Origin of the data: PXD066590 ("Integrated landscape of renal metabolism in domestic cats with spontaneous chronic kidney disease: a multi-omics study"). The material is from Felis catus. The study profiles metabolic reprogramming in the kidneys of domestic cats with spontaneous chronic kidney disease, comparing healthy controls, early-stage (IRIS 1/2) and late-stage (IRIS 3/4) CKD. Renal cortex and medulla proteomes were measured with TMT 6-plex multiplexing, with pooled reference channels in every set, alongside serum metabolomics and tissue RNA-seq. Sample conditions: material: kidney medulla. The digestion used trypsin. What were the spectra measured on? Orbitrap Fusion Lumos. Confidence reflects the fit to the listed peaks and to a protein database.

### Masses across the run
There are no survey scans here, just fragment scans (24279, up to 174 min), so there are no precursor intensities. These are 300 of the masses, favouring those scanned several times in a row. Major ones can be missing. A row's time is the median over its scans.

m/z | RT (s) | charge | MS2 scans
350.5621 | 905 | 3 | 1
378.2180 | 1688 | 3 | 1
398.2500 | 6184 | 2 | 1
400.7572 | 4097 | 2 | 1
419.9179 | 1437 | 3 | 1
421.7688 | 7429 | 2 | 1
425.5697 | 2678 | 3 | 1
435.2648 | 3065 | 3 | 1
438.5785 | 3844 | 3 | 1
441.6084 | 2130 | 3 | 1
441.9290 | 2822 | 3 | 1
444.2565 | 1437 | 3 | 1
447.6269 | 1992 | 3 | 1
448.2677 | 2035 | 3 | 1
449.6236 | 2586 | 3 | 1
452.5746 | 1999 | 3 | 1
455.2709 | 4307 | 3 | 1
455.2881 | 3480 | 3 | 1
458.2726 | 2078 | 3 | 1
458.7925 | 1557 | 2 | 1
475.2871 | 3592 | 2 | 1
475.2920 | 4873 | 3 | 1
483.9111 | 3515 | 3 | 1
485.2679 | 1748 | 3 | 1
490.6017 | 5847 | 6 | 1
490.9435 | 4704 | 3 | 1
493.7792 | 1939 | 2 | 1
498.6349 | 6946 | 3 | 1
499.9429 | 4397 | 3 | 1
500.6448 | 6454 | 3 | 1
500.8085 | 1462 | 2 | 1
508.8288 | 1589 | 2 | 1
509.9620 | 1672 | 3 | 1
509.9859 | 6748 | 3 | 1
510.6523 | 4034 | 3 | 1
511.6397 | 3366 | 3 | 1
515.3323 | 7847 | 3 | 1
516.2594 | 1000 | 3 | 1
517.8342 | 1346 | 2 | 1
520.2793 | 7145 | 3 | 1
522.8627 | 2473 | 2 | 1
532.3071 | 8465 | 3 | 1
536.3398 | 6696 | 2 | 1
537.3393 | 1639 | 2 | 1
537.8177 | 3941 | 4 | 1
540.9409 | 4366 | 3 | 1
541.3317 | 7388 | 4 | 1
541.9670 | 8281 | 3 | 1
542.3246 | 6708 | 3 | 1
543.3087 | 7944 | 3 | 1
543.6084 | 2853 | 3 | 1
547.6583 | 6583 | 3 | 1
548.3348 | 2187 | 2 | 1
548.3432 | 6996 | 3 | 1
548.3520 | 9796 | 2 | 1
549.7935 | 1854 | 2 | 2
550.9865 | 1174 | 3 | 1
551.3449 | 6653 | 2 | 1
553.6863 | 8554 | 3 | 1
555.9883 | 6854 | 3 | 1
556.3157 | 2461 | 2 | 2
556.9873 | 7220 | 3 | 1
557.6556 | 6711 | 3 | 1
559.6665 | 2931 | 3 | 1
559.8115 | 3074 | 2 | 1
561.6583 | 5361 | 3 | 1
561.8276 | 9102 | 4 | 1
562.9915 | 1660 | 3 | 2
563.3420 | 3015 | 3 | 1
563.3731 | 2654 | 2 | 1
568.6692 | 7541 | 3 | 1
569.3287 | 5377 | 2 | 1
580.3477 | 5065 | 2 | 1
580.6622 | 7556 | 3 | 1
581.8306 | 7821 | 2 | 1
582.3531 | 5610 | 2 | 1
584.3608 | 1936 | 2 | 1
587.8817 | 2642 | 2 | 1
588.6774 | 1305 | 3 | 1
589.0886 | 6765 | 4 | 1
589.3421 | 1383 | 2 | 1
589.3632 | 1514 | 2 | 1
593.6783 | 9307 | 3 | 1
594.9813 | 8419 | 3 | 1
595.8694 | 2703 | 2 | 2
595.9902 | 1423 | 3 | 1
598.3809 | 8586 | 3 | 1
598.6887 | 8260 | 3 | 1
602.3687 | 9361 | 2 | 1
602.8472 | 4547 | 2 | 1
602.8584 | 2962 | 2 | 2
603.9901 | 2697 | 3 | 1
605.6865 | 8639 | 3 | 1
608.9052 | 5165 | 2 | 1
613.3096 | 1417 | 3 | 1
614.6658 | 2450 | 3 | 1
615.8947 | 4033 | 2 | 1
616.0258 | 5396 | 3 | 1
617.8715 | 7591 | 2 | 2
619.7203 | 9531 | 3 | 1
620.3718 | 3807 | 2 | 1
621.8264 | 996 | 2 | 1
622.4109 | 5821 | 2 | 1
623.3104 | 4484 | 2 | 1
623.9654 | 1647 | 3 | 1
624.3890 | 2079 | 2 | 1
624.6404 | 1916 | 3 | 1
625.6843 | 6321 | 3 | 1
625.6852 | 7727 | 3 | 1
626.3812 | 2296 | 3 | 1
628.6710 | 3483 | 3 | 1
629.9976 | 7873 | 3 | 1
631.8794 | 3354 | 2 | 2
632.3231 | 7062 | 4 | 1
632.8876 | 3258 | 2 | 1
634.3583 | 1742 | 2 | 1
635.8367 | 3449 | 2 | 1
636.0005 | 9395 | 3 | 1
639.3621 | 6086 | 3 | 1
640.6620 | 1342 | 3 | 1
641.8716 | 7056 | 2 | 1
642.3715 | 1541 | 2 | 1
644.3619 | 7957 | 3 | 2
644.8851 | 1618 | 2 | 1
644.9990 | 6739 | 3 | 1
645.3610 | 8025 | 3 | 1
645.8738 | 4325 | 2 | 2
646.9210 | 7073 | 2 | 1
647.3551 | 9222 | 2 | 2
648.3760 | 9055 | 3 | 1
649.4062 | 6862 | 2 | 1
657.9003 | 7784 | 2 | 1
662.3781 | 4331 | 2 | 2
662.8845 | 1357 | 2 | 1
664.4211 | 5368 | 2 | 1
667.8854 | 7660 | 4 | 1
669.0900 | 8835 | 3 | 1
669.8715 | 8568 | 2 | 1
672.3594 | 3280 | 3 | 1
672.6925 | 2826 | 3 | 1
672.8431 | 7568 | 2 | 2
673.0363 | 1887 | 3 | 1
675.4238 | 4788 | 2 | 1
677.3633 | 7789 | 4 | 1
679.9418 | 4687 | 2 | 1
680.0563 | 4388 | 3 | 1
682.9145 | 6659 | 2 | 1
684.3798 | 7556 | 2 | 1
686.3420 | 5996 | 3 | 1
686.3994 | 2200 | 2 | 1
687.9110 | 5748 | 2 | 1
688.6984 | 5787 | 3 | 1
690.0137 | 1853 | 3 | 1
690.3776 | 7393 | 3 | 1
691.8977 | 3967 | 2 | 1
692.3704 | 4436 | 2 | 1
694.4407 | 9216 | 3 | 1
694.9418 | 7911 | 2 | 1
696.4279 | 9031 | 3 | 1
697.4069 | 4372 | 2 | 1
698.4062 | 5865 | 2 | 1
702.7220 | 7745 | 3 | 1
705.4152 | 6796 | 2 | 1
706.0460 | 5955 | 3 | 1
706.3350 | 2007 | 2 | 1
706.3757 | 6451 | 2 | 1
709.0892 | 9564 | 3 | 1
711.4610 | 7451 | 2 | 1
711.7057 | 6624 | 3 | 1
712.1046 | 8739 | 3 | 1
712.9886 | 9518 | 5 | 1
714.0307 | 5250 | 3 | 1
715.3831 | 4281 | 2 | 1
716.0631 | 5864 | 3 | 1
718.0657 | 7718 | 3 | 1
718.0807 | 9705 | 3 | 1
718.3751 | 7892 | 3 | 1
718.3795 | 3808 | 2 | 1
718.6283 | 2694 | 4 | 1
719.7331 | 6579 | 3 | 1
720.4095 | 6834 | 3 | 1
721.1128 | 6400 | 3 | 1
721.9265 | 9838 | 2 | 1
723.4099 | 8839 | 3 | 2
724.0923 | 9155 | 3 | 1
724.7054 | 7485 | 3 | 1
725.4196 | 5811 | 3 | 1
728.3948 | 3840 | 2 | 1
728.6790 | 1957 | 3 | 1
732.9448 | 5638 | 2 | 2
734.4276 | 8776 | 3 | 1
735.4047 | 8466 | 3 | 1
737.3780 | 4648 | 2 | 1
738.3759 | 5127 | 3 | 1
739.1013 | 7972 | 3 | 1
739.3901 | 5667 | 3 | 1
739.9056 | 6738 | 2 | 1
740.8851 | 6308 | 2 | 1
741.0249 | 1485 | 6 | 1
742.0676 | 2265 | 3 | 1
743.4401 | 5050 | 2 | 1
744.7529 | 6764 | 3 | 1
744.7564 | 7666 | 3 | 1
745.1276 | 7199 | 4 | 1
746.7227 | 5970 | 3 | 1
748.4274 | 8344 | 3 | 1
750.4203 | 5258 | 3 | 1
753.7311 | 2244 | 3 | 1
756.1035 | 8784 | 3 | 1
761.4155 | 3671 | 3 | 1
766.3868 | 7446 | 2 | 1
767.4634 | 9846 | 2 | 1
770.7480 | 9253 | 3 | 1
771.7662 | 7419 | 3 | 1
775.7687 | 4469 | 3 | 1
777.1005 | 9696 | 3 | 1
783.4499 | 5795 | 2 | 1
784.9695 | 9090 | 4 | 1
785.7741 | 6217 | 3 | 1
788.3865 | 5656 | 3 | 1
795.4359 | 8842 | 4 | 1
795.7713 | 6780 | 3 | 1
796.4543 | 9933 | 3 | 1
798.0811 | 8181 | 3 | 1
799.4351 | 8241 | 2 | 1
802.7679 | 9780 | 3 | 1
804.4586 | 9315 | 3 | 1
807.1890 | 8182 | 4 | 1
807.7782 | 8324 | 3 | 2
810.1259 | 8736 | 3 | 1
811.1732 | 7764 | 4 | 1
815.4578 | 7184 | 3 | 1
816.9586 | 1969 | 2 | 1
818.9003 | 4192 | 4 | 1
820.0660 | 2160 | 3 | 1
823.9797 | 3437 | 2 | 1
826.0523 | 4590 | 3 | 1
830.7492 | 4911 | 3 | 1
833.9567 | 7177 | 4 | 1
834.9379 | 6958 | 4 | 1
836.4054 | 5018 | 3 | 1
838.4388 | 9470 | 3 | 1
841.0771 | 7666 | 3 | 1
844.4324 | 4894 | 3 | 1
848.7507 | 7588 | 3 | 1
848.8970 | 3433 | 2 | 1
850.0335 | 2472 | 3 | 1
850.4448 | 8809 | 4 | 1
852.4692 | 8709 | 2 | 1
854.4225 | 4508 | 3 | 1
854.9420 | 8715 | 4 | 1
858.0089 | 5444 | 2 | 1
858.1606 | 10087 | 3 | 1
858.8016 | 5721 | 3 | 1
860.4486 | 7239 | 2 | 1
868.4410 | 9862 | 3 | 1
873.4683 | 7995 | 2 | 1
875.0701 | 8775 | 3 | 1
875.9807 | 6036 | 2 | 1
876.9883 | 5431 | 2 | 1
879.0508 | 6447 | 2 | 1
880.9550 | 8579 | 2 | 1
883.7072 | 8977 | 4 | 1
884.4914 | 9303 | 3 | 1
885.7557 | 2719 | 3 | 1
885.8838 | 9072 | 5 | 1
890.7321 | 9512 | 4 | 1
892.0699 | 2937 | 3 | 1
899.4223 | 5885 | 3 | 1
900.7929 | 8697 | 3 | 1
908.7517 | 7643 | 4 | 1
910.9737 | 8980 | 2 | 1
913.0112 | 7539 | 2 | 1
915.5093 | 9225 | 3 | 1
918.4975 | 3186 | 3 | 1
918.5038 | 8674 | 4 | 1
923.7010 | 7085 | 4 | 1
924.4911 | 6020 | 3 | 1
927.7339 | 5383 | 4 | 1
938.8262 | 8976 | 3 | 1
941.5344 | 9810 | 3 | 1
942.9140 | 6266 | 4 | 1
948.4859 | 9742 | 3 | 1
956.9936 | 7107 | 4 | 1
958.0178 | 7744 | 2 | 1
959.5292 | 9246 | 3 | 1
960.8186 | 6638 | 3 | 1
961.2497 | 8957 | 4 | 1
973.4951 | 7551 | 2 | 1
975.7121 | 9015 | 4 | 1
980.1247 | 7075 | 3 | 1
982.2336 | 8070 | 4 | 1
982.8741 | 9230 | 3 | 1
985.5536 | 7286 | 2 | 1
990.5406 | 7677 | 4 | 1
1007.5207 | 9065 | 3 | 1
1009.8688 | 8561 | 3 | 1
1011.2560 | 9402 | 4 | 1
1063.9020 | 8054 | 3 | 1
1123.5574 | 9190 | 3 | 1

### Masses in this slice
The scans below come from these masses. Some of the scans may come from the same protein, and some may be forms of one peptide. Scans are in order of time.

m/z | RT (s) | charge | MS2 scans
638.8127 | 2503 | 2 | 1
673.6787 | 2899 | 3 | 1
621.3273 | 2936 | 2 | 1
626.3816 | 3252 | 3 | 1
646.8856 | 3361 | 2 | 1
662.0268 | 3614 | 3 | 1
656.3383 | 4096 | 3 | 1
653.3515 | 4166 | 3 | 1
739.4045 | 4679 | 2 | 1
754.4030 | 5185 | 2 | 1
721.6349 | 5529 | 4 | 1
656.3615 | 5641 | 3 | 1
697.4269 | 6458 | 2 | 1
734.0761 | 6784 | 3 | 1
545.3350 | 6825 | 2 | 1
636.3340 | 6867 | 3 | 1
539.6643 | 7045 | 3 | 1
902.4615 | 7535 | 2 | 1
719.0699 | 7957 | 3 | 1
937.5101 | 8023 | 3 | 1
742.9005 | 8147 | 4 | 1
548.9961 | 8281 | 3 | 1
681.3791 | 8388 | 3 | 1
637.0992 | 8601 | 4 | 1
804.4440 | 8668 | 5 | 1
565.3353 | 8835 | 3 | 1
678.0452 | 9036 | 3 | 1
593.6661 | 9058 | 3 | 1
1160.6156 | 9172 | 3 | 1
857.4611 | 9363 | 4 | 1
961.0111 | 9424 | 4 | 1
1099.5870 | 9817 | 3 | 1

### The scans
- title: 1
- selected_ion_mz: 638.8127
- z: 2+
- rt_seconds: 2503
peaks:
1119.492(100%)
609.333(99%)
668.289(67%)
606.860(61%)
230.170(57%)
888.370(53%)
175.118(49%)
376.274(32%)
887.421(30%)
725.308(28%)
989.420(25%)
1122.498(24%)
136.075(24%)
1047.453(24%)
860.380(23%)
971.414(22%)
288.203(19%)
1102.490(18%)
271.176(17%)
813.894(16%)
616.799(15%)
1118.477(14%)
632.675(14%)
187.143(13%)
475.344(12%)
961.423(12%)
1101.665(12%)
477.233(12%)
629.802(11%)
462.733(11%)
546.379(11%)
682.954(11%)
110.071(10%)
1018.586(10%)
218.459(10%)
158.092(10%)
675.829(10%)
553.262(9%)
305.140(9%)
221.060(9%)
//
Candidates, best first:
- (+229.16)-C(+57.02)YDGYTLR (confident, 99%)
Ions assigned: {"175.118": "y1", "288.203": "y2", "609.333": "y5", "887.421": "y7", "553.262": "b2", "668.289": "b3", "725.308": "b4", "888.370": "b5", "989.420": "b6", "158.092": "y1-NH3", "271.176": "y2-NH3", "971.414": "b6-H2O", "860.380": "a5", "961.423": "a6", "629.802": "parent-H2O++", "136.075": "Imm-Y", "230.170": "tag ion"}

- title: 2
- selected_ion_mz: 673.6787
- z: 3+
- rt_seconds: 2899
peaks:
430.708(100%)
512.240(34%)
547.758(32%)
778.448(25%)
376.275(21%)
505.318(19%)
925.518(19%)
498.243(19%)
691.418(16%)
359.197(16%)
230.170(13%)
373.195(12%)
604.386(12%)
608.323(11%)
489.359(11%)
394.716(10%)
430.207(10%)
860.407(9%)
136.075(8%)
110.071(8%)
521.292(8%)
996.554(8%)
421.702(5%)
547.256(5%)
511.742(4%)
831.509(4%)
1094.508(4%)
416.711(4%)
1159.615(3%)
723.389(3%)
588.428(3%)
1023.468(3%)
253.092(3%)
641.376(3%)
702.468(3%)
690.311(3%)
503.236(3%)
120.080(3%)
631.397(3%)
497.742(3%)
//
Candidates, best first:
- (+229.16)-YQSHDYAFSSVEK(+229.16) (confident, 99%)
Ions assigned: {"376.275": "y1", "505.318": "y2", "604.386": "y3", "691.418": "y4", "778.448": "y5", "925.518": "y6", "996.554": "y7", "1159.615": "y8", "521.292": "b2", "608.323": "b3", "373.195": "b4++", "860.407": "b5", "430.708": "b5++", "1023.468": "b6", "512.240": "b6++", "1094.508": "b7", "547.758": "b7++", "421.702": "b5-H2O++", "503.236": "b6-H2O++", "253.092": "internal HD", "110.071": "Imm-H", "120.080": "Imm-F", "136.075": "Imm-Y", "230.170": "tag ion"}

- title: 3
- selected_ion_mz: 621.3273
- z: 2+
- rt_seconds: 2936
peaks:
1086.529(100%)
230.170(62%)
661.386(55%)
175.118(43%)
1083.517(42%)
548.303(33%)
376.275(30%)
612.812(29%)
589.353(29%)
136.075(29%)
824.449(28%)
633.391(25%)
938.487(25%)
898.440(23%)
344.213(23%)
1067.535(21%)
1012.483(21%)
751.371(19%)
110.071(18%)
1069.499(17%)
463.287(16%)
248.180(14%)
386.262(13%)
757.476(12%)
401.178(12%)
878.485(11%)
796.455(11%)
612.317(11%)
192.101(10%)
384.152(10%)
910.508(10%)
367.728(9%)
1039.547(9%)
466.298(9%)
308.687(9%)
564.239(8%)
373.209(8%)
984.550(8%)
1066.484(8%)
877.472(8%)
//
Candidates, best first:
- (+229.16)-NFGLYNER (confident, 99%)
Ions assigned: {"175.118": "y1", "751.371": "y6", "898.440": "y7", "344.213": "b1", "548.303": "b3", "661.386": "b4", "824.449": "b5", "938.487": "b6", "1067.535": "b7", "401.178": "y3-NH3", "564.239": "y4-NH3", "463.287": "a2", "633.391": "a4", "796.455": "a5", "612.317": "parent-H2O++", "612.812": "parent-NH3++", "136.075": "Imm-Y", "230.170": "tag ion"}

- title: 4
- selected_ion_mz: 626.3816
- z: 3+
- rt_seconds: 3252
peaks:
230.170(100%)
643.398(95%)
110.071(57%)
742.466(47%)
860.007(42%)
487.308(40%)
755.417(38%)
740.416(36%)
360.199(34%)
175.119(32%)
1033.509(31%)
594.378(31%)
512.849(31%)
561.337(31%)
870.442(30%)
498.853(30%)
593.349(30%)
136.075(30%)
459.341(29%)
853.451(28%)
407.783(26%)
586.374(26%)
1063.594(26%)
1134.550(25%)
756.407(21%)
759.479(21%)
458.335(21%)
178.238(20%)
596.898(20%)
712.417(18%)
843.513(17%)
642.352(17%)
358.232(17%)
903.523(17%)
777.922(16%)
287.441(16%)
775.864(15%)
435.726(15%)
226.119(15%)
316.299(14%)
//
Candidates, best first: none found

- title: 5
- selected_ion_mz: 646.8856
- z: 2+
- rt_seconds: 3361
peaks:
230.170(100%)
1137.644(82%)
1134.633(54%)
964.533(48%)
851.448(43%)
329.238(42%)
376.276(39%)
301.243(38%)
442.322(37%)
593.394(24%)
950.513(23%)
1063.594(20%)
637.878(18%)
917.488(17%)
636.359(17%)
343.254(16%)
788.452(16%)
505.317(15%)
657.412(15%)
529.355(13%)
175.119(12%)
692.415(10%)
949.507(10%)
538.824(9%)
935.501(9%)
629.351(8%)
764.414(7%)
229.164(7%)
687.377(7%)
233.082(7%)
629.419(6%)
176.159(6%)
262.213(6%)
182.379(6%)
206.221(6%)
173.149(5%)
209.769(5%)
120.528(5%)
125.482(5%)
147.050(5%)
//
Candidates, best first:
- (+229.16)-VLSQMEK(+229.16) (confident, 99%)
Ions assigned: {"376.276": "y1", "505.317": "y2", "636.359": "y3", "764.414": "y4", "851.448": "y5", "964.533": "y6", "329.238": "b1", "442.322": "b2", "529.355": "b3", "657.412": "b4", "788.452": "b5", "917.488": "b6", "301.243": "a1", "629.419": "a4", "637.878": "parent-H2O++", "230.170": "tag ion"}

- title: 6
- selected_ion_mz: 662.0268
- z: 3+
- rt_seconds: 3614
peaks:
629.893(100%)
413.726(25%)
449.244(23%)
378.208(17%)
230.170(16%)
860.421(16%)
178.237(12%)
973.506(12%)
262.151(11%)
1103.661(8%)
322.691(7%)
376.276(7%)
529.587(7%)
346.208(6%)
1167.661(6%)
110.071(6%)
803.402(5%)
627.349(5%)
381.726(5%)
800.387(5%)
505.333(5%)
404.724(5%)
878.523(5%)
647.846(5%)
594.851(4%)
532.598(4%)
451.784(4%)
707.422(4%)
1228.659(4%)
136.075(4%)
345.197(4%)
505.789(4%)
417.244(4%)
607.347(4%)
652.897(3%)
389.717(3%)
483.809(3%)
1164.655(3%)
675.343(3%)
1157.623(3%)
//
Candidates, best first:
- (+229.16)-LM(+15.99)HQAALLGQAVQDSR as its M+1 isotope (confident, 98%)
Ions assigned: {"262.151": "y2", "675.343": "y6", "803.402": "y7", "860.421": "y8", "973.506": "y9", "1157.623": "y11", "1228.659": "y12", "627.349": "b3", "378.208": "b4++", "413.726": "b5++", "449.244": "b6++", "505.789": "b7++", "404.724": "b5-H2O++", "110.071": "Imm-H", "230.170": "tag ion"}

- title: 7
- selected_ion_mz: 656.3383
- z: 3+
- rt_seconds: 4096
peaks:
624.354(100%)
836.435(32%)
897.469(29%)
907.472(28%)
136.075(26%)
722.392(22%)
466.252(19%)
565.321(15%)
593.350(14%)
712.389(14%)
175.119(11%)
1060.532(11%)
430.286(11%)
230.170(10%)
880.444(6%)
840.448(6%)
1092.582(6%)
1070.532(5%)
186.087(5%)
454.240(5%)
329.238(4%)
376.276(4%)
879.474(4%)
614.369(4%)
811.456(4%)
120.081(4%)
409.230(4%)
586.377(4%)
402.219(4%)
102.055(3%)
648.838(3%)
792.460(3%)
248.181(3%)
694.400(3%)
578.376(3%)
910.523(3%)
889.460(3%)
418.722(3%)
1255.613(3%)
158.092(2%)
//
Candidates, best first:
- (+229.16)-VTYENAYGQFVGPHR (confident, 99%)
Ions assigned: {"175.119": "y1", "409.230": "y3", "466.252": "y4", "565.321": "y5", "712.389": "y6", "840.448": "y7", "897.469": "y8", "1060.532": "y9", "329.238": "b1", "430.286": "b2", "593.350": "b3", "722.392": "b4", "836.435": "b5", "907.472": "b6", "1070.532": "b7", "1255.613": "b9", "158.092": "y1-NH3", "880.444": "y8-NH3", "889.460": "b6-H2O", "694.400": "a4", "879.474": "a6", "186.087": "internal NA", "102.055": "Imm-E", "120.081": "Imm-F", "136.075": "Imm-Y", "230.170": "tag ion"}

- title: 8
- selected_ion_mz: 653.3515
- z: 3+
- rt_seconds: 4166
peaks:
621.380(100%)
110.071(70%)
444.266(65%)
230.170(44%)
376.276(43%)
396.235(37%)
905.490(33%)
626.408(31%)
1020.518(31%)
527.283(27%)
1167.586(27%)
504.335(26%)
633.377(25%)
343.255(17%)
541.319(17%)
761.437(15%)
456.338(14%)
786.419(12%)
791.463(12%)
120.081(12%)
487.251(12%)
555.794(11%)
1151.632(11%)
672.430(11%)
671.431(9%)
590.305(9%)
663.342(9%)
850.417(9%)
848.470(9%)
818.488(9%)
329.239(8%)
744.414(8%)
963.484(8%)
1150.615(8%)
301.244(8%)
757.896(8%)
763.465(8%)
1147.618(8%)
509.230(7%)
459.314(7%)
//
Candidates, best first:
- (+229.16)-VDPLHFDGSQEQK(+229.16) (confident, 99%)
Ions assigned: {"376.276": "y1", "504.335": "y2", "633.377": "y3", "761.437": "y4", "848.470": "y5", "905.490": "y6", "1020.518": "y7", "1167.586": "y8", "757.896": "y11++", "329.239": "b1", "444.266": "b2", "541.319": "b3", "791.463": "b5", "396.235": "b5++", "527.283": "b7++", "555.794": "b8++", "663.342": "b10++", "744.414": "y4-NH3", "590.305": "b9-H2O++", "301.244": "a1", "763.465": "a5", "110.071": "Imm-H", "120.081": "Imm-F", "230.170": "tag ion"}

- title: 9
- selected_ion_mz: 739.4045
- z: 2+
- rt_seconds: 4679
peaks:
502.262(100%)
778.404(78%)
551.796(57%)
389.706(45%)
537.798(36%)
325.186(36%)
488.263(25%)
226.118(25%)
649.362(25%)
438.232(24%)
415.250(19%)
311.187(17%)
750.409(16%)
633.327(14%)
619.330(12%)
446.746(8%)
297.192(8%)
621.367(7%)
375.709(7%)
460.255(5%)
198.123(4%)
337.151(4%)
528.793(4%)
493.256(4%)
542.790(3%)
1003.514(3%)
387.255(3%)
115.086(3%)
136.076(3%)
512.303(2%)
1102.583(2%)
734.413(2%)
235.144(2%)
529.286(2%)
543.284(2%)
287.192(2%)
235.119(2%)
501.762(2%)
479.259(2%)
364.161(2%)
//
Candidates, best first: not identified

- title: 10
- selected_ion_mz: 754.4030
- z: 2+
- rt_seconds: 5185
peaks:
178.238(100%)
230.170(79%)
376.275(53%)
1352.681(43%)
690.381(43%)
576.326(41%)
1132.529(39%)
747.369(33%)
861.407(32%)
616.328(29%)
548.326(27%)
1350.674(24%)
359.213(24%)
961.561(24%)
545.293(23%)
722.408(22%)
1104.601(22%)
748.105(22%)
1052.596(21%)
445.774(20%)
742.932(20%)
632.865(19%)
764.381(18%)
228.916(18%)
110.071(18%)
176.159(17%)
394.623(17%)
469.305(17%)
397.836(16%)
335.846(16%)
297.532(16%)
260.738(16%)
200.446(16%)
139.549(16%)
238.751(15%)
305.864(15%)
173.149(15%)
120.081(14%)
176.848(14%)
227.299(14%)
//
Candidates, best first:
- (+229.16)-EWAMNVGDK(+229.16) (confident, 99%)
Ions assigned: {"376.275": "y1", "548.326": "y3", "359.213": "b1", "545.293": "b2", "616.328": "b3", "747.369": "b4", "861.407": "b5", "1132.529": "b8", "230.170": "tag ion"}

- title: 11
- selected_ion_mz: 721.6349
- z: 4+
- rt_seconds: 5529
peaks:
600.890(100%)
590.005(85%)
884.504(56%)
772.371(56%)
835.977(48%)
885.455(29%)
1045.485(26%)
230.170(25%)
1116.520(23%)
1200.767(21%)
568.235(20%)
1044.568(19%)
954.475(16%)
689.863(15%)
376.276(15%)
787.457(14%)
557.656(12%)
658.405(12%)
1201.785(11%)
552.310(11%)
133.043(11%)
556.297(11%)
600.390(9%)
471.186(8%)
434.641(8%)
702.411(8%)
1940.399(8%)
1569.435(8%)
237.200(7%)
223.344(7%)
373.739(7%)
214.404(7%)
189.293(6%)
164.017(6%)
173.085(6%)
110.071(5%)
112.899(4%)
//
Candidates, best first:
- (+229.16)-YYSELC(+57.02)APPGNSDPEQLK(+229.16)K(+229.16) (confident, 99%)
Ions assigned: {"376.276": "y1", "1200.767": "y6", "600.890": "y6++", "658.405": "y7++", "787.457": "y10++", "835.977": "y11++", "557.656": "y11+++", "884.504": "y12++", "590.005": "y12+++", "556.297": "b2", "772.371": "b4", "885.455": "b5", "1045.485": "b6", "1116.520": "b7", "471.186": "internal PGNSD", "568.235": "internal PPGNSD", "133.043": "Imm-C(cam)", "230.170": "tag ion"}

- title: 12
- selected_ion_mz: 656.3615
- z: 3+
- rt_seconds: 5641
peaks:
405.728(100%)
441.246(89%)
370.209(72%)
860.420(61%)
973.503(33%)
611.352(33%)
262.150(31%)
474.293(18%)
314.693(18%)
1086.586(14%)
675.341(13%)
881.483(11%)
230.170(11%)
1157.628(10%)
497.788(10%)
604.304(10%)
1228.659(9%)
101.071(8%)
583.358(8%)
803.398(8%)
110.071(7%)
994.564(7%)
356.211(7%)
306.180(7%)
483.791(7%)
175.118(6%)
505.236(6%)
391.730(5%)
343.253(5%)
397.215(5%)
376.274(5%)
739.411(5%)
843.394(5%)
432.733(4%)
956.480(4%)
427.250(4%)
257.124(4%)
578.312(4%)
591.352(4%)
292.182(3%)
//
Candidates, best first:
- (+229.16)-LMHQAALLGQAVQDSR (probable, 90%)
- (+229.16)-LMHQAALLGQALNDSR (unlikely, 5%)
Ions assigned under the best match: {"175.118": "y1", "262.150": "y2", "505.236": "y4", "604.304": "y5", "675.341": "y6", "803.398": "y7", "860.420": "y8", "973.503": "y9", "1086.586": "y10", "1157.628": "y11", "1228.659": "y12", "343.253": "b1", "474.293": "b2", "611.352": "b3", "306.180": "b3++", "739.411": "b4", "370.209": "b4++", "405.728": "b5++", "881.483": "b6", "441.246": "b6++", "994.564": "b7", "497.788": "b7++", "843.394": "y8-NH3", "956.480": "y9-NH3", "397.215": "b5-NH3++", "432.733": "b6-NH3++", "583.358": "a3", "257.124": "internal GQA", "101.071": "Imm-Q", "110.071": "Imm-H", "230.170": "tag ion"}

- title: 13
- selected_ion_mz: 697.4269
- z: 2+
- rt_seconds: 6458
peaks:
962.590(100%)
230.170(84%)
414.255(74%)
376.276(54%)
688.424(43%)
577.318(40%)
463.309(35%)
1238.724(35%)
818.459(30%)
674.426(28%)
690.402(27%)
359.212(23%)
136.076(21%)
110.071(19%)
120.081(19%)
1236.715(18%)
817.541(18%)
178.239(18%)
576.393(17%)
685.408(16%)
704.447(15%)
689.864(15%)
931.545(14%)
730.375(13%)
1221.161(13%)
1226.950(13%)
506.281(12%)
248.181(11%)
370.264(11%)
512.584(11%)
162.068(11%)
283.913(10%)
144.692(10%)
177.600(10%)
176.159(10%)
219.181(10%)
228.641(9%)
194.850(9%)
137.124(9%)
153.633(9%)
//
Candidates, best first:
- (+229.16)-EFAIQISK(+229.16) (confident, 99%)
Ions assigned: {"376.276": "y1", "463.309": "y2", "576.393": "y3", "704.447": "y4", "817.541": "y5", "359.212": "b1", "506.281": "b2", "577.318": "b3", "690.402": "b4", "818.459": "b5", "931.545": "b6", "688.424": "parent-H2O++", "120.081": "Imm-F", "230.170": "tag ion"}

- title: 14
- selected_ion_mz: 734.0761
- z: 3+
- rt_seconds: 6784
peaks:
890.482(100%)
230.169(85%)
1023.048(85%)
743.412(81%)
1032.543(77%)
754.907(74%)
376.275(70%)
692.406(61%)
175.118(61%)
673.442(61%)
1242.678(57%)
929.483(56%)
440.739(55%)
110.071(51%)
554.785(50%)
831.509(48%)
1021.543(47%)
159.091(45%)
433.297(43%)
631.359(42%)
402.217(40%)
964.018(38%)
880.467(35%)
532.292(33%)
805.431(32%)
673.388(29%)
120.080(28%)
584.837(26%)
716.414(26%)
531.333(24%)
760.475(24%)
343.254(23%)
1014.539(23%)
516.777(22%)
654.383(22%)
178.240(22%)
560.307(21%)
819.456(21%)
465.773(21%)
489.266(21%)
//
Candidates, best first:
- (+229.16)-IGC(+57.02)LERPIPQDTVAFVR (confident, 99%)
Ions assigned: {"175.118": "y1", "692.406": "y6", "1032.543": "y9", "516.777": "y9++", "1242.678": "y11", "929.483": "y16++", "343.254": "b1", "560.307": "b3", "673.388": "b4", "584.837": "b8++", "754.907": "b11++", "805.431": "b12++", "890.482": "b14++", "964.018": "b15++", "1014.539": "y9-H2O", "120.080": "Imm-F", "230.169": "tag ion"}

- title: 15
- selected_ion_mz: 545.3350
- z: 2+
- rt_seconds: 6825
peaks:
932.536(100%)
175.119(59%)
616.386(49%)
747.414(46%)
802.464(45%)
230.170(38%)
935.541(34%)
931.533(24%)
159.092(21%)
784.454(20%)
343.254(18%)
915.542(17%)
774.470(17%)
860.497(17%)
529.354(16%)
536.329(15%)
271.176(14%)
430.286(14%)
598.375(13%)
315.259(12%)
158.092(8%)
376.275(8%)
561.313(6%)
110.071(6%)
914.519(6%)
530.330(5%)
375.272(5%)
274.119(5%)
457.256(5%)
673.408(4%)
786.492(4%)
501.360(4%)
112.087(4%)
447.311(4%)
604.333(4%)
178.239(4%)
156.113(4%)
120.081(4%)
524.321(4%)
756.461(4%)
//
Candidates, best first:
- (+229.16)-ISVSWLR (confident, 99%)
Ions assigned: {"175.119": "y1", "561.313": "y4", "747.414": "y6", "343.254": "b1", "430.286": "b2", "529.354": "b3", "616.386": "b4", "802.464": "b5", "915.542": "b6", "158.092": "y1-NH3", "271.176": "y2-NH3", "457.256": "y3-NH3", "598.375": "b4-H2O", "784.454": "b5-H2O", "315.259": "a1", "501.360": "a3", "774.470": "a5", "536.329": "parent-H2O++", "274.119": "internal SW", "112.087": "Imm-R-NH3", "159.092": "Imm-W", "230.170": "tag ion"}

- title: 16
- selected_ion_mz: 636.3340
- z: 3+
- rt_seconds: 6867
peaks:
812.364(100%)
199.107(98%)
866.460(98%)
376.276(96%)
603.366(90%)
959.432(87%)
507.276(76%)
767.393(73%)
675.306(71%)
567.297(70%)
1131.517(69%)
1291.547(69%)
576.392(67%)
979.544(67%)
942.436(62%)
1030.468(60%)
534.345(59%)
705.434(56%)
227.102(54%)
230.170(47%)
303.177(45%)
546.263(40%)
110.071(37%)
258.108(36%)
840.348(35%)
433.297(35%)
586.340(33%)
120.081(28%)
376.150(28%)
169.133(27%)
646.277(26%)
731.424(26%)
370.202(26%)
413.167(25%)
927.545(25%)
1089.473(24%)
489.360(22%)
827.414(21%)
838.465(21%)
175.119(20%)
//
Candidates, best first:
- (+229.16)-SYSPYDM(+15.99)LESIK(+229.16) (confident, 99%)
Ions assigned: {"376.276": "y1", "489.360": "y2", "576.392": "y3", "705.434": "y4", "567.297": "b3", "827.414": "b5", "942.436": "b6", "1089.473": "b7", "376.150": "internal PYD", "230.170": "tag ion"}

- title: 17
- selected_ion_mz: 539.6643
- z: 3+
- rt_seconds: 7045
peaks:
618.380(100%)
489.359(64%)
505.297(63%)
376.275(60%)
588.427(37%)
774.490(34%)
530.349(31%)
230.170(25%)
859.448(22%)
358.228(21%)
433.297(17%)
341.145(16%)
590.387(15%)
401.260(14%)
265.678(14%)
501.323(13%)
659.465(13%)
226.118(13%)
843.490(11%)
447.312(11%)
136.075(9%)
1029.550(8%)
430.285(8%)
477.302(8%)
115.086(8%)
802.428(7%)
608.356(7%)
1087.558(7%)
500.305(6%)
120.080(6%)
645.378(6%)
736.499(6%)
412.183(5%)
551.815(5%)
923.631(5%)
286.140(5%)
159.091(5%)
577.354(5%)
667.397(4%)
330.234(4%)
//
Candidates, best first: no reliable match

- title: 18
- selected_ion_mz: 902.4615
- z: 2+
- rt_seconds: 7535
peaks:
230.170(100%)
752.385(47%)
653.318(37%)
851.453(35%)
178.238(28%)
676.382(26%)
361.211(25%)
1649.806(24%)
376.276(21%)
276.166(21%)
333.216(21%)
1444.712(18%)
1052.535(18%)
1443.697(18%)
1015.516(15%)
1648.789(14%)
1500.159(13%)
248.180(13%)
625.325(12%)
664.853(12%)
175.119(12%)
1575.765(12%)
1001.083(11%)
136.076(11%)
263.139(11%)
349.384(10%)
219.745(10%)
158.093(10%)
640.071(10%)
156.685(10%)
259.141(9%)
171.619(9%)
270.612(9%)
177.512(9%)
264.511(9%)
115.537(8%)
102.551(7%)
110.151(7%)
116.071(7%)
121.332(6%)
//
Candidates, best first:
- (+229.16)-MYEVVYQIGSETR (confident, 99%)
Ions assigned: {"175.119": "y1", "276.166": "y2", "1052.535": "y9", "1443.697": "y12", "361.211": "b1", "653.318": "b3", "752.385": "b4", "851.453": "b5", "158.093": "y1-NH3", "259.141": "y2-NH3", "333.216": "a1", "625.325": "a3", "136.076": "Imm-Y", "230.170": "tag ion", "1444.712": "y12 M+1"}

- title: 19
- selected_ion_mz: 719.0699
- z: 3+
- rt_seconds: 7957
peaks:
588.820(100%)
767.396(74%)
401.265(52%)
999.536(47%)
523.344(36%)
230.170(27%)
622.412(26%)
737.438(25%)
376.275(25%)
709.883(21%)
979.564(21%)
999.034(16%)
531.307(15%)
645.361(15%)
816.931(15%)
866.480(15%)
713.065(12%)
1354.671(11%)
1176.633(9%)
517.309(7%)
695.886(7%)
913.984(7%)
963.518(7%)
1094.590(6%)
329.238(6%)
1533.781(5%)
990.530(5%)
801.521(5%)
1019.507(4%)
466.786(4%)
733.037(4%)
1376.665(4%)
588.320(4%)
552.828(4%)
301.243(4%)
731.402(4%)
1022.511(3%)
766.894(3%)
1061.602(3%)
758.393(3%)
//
Candidates, best first:
- (+229.16)-VK(+229.16)DMEDLEDVFK(+229.16) (confident, 99%)
Ions assigned: {"376.275": "y1", "523.344": "y2", "622.412": "y3", "737.438": "y4", "866.480": "y5", "979.564": "y6", "1094.590": "y7", "1354.671": "y9", "913.984": "y11++", "329.238": "b1", "801.521": "b3", "401.265": "b3++", "466.786": "b4++", "1061.602": "b5", "531.307": "b5++", "1176.633": "b6", "588.820": "b6++", "645.361": "b7++", "709.883": "b8++", "1533.781": "b9", "767.396": "b9++", "816.931": "b10++", "758.393": "b9-H2O++", "301.243": "a1", "713.065": "parent-H2O+++", "230.170": "tag ion"}

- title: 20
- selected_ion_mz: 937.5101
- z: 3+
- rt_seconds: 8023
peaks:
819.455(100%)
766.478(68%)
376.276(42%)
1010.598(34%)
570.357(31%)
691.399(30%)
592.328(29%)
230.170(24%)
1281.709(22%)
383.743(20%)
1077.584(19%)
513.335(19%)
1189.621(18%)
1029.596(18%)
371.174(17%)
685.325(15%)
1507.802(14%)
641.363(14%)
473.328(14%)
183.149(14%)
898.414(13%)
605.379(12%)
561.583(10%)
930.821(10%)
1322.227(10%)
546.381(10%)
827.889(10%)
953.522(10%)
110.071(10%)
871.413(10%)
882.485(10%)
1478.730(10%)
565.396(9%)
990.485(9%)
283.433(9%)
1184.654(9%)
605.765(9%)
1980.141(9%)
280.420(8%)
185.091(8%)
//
Candidates, best first:
- (+229.16)-SQFVQPIC(+57.02)LPEPSSPFPVGHK(+229.16) as its M+1 isotope (confident, 99%)
Ions assigned: {"376.276": "y1", "513.335": "y2", "570.357": "y3", "766.478": "y5", "383.743": "y5++", "1010.598": "y7", "1184.654": "y9", "1281.709": "y10", "641.363": "y10++", "1507.802": "y12", "592.328": "b3", "691.399": "b4", "819.455": "b5", "1029.596": "b7", "1189.621": "b8", "185.091": "internal PS", "371.174": "internal PIC(+57.02)", "110.071": "Imm-H", "230.170": "tag ion"}

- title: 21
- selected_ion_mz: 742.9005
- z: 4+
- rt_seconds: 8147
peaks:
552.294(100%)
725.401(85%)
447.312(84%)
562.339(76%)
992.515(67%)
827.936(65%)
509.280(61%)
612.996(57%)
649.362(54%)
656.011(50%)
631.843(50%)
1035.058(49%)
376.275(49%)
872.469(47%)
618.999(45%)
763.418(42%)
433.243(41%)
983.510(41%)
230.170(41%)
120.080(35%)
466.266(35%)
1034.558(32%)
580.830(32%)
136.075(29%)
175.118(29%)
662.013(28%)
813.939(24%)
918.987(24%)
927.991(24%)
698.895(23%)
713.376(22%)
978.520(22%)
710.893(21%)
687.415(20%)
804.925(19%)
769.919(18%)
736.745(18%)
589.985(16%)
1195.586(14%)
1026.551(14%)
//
Candidates, best first:
- (+229.16)-DSIEK(+229.16)EHVEEISELFYDAK(+229.16) (confident, 99%)
Ions assigned: {"376.275": "y1", "447.312": "y2", "562.339": "y3", "725.401": "y4", "872.469": "y5", "580.830": "b6++", "649.362": "b7++", "433.243": "b7+++", "698.895": "b8++", "466.266": "b8+++", "763.418": "b9++", "509.280": "b9+++", "827.936": "b10++", "552.294": "b10+++", "589.985": "b11+++", "927.991": "b12++", "618.999": "b12+++", "992.515": "b13++", "662.013": "b13+++", "713.376": "y10-H2O++", "918.987": "b12-H2O++", "983.510": "b13-H2O++", "120.080": "Imm-F", "136.075": "Imm-Y", "230.170": "tag ion"}

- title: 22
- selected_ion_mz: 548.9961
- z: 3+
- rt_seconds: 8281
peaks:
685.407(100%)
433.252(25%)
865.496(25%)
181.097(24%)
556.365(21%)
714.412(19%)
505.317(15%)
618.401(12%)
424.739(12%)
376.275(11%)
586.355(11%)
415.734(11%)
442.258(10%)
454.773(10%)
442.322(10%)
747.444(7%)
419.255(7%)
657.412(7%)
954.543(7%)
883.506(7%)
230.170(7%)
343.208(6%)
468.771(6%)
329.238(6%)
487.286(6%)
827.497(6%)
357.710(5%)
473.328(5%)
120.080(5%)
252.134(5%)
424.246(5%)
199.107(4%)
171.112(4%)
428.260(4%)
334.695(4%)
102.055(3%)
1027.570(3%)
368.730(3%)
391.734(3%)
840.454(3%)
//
Candidates, best first:
- (+229.16)-WAVQLAELEK(+229.16) (confident, 99%)
Ions assigned: {"376.275": "y1", "505.317": "y2", "618.401": "y3", "747.444": "y4", "487.286": "b2", "586.355": "b3", "714.412": "b4", "827.497": "b5", "1027.570": "b7", "102.055": "Imm-E", "230.170": "tag ion"}

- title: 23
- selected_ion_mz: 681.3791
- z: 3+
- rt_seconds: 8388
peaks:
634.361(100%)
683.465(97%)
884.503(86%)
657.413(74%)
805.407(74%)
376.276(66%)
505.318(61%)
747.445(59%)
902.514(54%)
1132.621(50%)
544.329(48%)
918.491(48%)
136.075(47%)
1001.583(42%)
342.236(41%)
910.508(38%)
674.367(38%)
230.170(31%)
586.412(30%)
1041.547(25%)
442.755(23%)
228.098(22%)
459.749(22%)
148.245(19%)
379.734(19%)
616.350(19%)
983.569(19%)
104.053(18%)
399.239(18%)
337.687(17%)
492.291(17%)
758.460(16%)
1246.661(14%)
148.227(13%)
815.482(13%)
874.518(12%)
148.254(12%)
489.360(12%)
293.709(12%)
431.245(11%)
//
Candidates, best first:
- (+229.16)-SNLITGSVMYIEEK(+229.16) (confident, 99%)
Ions assigned: {"376.276": "y1", "505.318": "y2", "634.361": "y3", "747.445": "y4", "910.508": "y5", "1041.547": "y6", "431.245": "b2", "544.329": "b3", "657.413": "b4", "758.460": "b5", "815.482": "b6", "902.514": "b7", "1001.583": "b8", "1132.621": "b9", "616.350": "y3-H2O", "884.503": "b7-H2O", "983.569": "b8-H2O", "874.518": "a7", "104.053": "Imm-M", "136.075": "Imm-Y", "230.170": "tag ion"}
Looks chimeric with: (+229.16)-ASTNAMLISAGLPPLK(+229.16) (3+), giving y2 489.360, y3 586.412, b5 674.367, y4 683.465, b6 805.407, b7 918.491, b11 1246.661

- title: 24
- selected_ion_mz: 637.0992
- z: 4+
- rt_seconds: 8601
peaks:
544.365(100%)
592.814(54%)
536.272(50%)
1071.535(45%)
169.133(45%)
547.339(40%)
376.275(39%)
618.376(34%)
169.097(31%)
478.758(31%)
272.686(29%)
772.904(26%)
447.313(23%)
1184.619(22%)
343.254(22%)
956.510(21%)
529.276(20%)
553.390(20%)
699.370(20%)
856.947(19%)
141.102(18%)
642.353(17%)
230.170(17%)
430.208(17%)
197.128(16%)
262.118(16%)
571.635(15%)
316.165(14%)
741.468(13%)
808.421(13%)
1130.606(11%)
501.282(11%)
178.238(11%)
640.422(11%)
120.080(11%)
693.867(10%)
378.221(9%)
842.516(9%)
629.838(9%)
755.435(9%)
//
Candidates, best first:
- (+229.16)-LPLSTTC(+57.02)QQQMEELLPAK(+229.16) (confident, 99%)
Ions assigned: {"376.275": "y1", "447.313": "y2", "544.365": "y3", "272.686": "y3++", "343.254": "b1", "553.390": "b3", "640.422": "b4", "741.468": "b5", "842.516": "b6", "1130.606": "b8", "230.170": "tag ion"}

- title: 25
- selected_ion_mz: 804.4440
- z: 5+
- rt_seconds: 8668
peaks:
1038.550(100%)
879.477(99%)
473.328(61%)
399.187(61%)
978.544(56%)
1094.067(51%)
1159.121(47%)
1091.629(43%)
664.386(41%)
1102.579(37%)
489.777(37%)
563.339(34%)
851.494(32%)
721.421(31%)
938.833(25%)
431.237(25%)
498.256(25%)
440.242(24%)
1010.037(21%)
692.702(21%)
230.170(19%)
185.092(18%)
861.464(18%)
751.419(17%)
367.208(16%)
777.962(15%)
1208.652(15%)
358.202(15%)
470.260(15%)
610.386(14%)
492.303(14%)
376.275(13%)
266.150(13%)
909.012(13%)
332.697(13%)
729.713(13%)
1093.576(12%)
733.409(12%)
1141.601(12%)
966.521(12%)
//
Candidates, best first:
- (+229.16)-YVATSQVLLPSVDVLQGSDDFLTC(+57.02)NVK(+229.16)HPK(+229.16) (confident, 99%)
Ions assigned: {"376.275": "y1", "473.328": "y2", "610.386": "y3", "721.421": "y8++", "777.962": "y9++", "851.494": "y10++", "909.012": "y11++", "966.521": "y12++", "1010.037": "y13++", "1038.550": "y14++", "692.702": "y14+++", "1102.579": "y15++", "1159.121": "y16++", "1208.652": "y17++", "938.833": "y21+++", "492.303": "b2", "563.339": "b3", "664.386": "b4", "751.419": "b5", "879.477": "b6", "978.544": "b7", "1091.629": "b8", "1093.576": "y15-H2O++", "1094.067": "y15-NH3++", "733.409": "b5-H2O", "861.464": "b6-H2O", "185.092": "internal PS", "399.187": "internal PSVD", "498.256": "internal PSVDV", "230.170": "tag ion"}

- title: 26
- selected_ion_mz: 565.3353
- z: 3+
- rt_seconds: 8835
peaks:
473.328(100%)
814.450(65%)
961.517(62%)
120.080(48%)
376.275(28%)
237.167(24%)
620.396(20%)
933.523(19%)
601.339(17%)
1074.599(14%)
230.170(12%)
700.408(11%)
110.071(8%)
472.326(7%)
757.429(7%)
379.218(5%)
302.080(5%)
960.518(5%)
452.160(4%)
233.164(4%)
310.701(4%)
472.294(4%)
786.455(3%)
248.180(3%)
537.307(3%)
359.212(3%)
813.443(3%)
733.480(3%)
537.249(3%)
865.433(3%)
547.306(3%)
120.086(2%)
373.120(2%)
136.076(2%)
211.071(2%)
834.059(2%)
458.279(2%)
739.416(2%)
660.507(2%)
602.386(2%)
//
Candidates, best first:
- (+229.16)-EIEVGGFLFPK(+229.16) (confident, 99%)
Ions assigned: {"376.275": "y1", "473.328": "y2", "237.167": "y2++", "620.396": "y3", "310.701": "y3++", "733.480": "y4", "359.212": "b1", "472.294": "b2", "601.339": "b3", "700.408": "b4", "757.429": "b5", "814.450": "b6", "961.517": "b7", "1074.599": "b8", "602.386": "y3-H2O", "739.416": "b5-H2O", "786.455": "a6", "933.523": "a7", "120.080": "Imm-F", "230.170": "tag ion"}

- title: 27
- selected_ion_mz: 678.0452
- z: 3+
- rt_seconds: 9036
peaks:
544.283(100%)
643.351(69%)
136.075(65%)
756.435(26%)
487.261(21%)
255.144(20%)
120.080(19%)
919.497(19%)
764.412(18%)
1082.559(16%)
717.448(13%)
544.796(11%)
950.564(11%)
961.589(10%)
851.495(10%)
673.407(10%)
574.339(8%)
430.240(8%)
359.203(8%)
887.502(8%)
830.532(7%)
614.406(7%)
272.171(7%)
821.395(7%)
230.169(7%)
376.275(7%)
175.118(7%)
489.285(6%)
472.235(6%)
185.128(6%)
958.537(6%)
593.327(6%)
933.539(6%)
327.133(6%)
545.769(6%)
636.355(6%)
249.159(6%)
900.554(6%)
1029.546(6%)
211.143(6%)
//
Candidates, best first:
- LANTPLIAGVYYIVGGASPR (confident, 99%)
Ions assigned: {"175.118": "y1", "272.171": "y2", "359.203": "y3", "430.240": "y4", "487.261": "y5", "544.283": "y6", "643.351": "y7", "756.435": "y8", "919.497": "y9", "1082.559": "y10", "185.128": "b2", "851.495": "b9", "950.564": "b10", "255.144": "y2-NH3", "593.327": "b6-NH3", "933.539": "b10-NH3", "211.143": "internal PL", "327.133": "internal YY", "136.075": "Imm-Y"}

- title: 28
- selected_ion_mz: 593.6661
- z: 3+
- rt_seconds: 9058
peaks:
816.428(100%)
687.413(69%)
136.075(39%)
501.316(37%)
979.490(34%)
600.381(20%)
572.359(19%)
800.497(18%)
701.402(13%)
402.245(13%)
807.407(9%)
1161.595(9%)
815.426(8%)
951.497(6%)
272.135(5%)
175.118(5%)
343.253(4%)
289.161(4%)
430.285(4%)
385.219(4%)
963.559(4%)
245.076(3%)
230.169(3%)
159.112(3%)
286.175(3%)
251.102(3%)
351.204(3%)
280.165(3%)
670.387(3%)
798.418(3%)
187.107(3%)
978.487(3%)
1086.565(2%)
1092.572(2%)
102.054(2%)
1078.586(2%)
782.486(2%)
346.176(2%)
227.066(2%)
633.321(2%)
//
Candidates, best first: no reliable match

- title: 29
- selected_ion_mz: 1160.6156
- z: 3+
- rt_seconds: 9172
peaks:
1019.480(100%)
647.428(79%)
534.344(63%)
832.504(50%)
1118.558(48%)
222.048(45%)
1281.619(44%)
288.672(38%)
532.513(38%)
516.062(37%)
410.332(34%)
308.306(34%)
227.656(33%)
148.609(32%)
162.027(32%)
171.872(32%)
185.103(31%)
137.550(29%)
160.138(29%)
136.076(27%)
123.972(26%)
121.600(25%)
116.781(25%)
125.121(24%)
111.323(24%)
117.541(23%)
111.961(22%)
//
Candidates, best first:
- NLREDYLDVYVFGVGPLVNQENINALASK(+229.16) (possible, 60%)
- something else (possible, 40%)
Ions assigned: {"534.344": "y3", "647.428": "y4", "832.504": "y6", "1019.480": "b8", "1118.558": "b9", "1281.619": "b10", "136.076": "Imm-Y"}

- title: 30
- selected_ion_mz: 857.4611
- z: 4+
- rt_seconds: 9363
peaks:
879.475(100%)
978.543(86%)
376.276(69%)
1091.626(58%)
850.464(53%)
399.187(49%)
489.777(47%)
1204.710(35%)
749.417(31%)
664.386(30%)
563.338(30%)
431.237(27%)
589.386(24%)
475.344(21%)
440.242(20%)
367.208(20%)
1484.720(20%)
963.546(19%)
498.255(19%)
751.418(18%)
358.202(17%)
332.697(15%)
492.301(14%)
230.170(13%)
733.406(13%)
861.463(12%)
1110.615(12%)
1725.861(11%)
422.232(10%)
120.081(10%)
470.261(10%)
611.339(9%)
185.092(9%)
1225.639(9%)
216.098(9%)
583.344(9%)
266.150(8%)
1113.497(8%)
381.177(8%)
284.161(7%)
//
Compared with scan 25, this peptide measures about 591.37 Da lighter. The peaks in common include that scan's b2, b3, b4, b5, b6, b7, b8 and y1.
Candidates, best first:
- (+229.16)-YVATSQVLLPSVDVLQGSDDFLTC(+57.02)NVK(+229.16) (confident, 99%)
Ions assigned: {"376.276": "y1", "475.344": "y2", "589.386": "y3", "749.417": "y4", "850.464": "y5", "963.546": "y6", "1110.615": "y7", "1225.639": "y8", "1484.720": "y11", "1725.861": "y13", "492.301": "b2", "563.338": "b3", "664.386": "b4", "751.418": "b5", "879.475": "b6", "978.543": "b7", "1091.626": "b8", "1204.710": "b9", "733.406": "b5-H2O", "861.463": "b6-H2O", "185.092": "internal PS", "216.098": "internal SQ", "266.150": "internal PSV-H2O", "284.161": "internal PSV", "399.187": "internal PSVD", "498.255": "internal PSVDV", "611.339": "internal PSVDVL", "120.081": "Imm-F", "230.170": "tag ion"}

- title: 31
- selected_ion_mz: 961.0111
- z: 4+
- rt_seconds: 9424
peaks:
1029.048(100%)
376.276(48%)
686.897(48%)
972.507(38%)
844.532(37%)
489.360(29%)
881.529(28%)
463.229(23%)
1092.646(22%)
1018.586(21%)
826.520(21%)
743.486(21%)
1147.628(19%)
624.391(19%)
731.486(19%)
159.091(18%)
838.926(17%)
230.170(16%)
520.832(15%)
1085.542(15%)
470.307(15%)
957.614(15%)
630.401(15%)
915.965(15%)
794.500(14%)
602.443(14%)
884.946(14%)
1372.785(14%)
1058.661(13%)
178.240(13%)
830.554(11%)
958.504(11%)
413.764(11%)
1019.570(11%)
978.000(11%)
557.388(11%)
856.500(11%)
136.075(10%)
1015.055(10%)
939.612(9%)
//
Candidates, best first:
- (+229.16)-VLSTLTITENAWLSQSVFTC(+57.02)NVEHSGLTFK(+229.16) (confident, 99%)
Ions assigned: {"376.276": "y1", "624.391": "y3", "794.500": "y5", "881.529": "y6", "1018.586": "y7", "1147.628": "y8", "884.946": "y13++", "978.000": "y15++", "1085.542": "y17++", "630.401": "b4", "743.486": "b5", "844.532": "b6", "957.614": "b7", "1058.661": "b8", "1372.785": "b11", "826.520": "b6-H2O", "939.612": "b7-H2O", "159.091": "Imm-W", "230.170": "tag ion"}
Looks chimeric with: (+229.16)-LTISPDYAYGATGHPGIIPPNATLVFDVELLK(+229.16) (4+), giving y2 489.360, b3 557.388, y3 602.443, y4 731.486, y5 830.554, b6 856.500, y7 1092.646

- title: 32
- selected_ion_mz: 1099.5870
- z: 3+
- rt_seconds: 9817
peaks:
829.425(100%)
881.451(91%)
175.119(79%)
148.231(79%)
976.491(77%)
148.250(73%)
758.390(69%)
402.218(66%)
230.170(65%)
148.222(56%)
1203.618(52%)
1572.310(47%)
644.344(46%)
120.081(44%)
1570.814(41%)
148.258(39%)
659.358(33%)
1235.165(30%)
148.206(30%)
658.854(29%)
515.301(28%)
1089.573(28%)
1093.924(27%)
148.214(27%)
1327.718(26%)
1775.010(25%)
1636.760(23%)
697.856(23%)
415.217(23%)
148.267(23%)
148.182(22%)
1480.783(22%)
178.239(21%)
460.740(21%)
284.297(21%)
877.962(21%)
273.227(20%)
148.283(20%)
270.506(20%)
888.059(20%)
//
Candidates, best first:
- (+229.16)-GDLENAFLNLVQC(+57.02)IQNK(+229.16)PLYFADR (probable, 90%)
Ions assigned: {"175.119": "y1", "881.451": "y7", "402.218": "b2", "515.301": "b3", "644.344": "b4", "758.390": "b5", "829.425": "b6", "976.491": "b7", "1089.573": "b8", "1203.618": "b9", "120.081": "Imm-F", "230.170": "tag ion"}

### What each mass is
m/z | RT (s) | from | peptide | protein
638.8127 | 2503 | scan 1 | (+229.16)-C(+57.02)YDGYTLR | CFB
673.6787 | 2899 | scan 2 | (+229.16)-YQSHDYAFSSVEK(+229.16) | PCYOX1
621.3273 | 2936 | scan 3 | (+229.16)-NFGLYNER | GOT1
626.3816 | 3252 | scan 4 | no label | -
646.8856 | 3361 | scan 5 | (+229.16)-VLSQMEK(+229.16) | GOT1
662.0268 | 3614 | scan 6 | (+229.16)-LM(+15.99)HQAALLGQAVQDSR as its M+1 isotope | TXNRD1
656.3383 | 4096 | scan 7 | (+229.16)-VTYENAYGQFVGPHR | TXNRD1
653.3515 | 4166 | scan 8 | (+229.16)-VDPLHFDGSQEQK(+229.16) | HEXB
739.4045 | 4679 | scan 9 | no label | -
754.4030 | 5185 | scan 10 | (+229.16)-EWAMNVGDK(+229.16) | COMT
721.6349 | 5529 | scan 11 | (+229.16)-YYSELC(+57.02)APPGNSDPEQLK(+229.16)K(+229.16) | PGM2
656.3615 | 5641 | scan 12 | (+229.16)-LMHQAALLGQAVQDSR | TXNRD1
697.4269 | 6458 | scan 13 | (+229.16)-EFAIQISK(+229.16) | ITGA1
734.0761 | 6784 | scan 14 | (+229.16)-IGC(+57.02)LERPIPQDTVAFVR | CYP27A1
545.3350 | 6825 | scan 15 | (+229.16)-ISVSWLR | Ig-like domain-containing protein (A0ABI7Y275)
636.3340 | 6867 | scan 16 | (+229.16)-SYSPYDM(+15.99)LESIK(+229.16) | ANXA2
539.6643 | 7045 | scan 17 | no label | -
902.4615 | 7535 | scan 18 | (+229.16)-MYEVVYQIGSETR | PCYOX1
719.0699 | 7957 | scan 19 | (+229.16)-VK(+229.16)DMEDLEDVFK(+229.16) | CFB
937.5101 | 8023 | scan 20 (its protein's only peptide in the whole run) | (+229.16)-SQFVQPIC(+57.02)LPEPSSPFPVGHK(+229.16) as its M+1 isotope | HGFAC (rests on one peptide)
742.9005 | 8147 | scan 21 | (+229.16)-DSIEK(+229.16)EHVEEISELFYDAK(+229.16) | RUVBL1
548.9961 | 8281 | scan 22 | (+229.16)-WAVQLAELEK(+229.16) | HIP1
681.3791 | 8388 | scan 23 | (+229.16)-SNLITGSVMYIEEK(+229.16) | PCYOX1
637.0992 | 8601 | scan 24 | (+229.16)-LPLSTTC(+57.02)QQQMEELLPAK(+229.16) | CFB
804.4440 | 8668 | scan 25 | (+229.16)-YVATSQVLLPSVDVLQGSDDFLTC(+57.02)NVK(+229.16)HPK(+229.16) | Ig-like domain-containing protein (A0ABI7Y275)
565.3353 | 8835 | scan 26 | (+229.16)-EIEVGGFLFPK(+229.16) | CYP27A1
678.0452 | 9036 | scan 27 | LANTPLIAGVYYIVGGASPR | NAAA
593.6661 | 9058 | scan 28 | no label | -
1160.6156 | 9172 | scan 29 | NLREDYLDVYVFGVGPLVNQENINALASK(+229.16) (uncertain) | CFB, if the peptide is right
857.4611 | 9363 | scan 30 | (+229.16)-YVATSQVLLPSVDVLQGSDDFLTC(+57.02)NVK(+229.16) | Ig-like domain-containing protein (A0ABI7Y275)
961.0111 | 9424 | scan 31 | (+229.16)-VLSTLTITENAWLSQSVFTC(+57.02)NVEHSGLTFK(+229.16) | Ig-like domain-containing protein (A0ABI7Y275)
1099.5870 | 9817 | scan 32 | (+229.16)-GDLENAFLNLVQC(+57.02)IQNK(+229.16)PLYFADR | ANXA2

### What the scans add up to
- Scans 1, 19 and 24: 3 peptides of Complement factor B (CFB, A0ABI7YSR0). These scans cover residues 131-138, 455-466 and 609-626 of its 767 residues. Scan 29 may belong here too.
- Scans 2, 18 and 23: 3 peptides of Prenylcysteine oxidase 1 (PCYOX1, A0ABI7X930). These scans cover residues 218-230, 316-329 and 341-353 of its 554 residues.
- Scans 3 and 5: 2 peptides of Aspartate aminotransferase (GOT1, A0ABI7YEG4). These scans cover residues 260-267 and 284-290 of its 413 residues.
- Scans 6, 7 and 12: 2 peptides of Thioredoxin reductase 1, cytoplasmic (TXNRD1, A0ABI7XWG7). These scans cover residues 234-249 and 290-304 of its 662 residues.
- Scans 14 and 26: 2 peptides of Cytochrome P450 family 27 subfamily A member 1 (CYP27A1, A0ABI7YWZ8). These scans cover residues 229-245 and 414-424 of its 548 residues.
- Scans 15, 25, 30 and 31: 4 peptides of Ig-like domain-containing protein (A0ABI7Y275). These scans cover residues 42-71, 122-128 and 156-185 of its 256 residues.
- Scans 16 and 32: 2 peptides of Annexin (ANXA2, A0ABI8A2K9). These scans cover residues 242-253 and 258-281 of its 347 residues.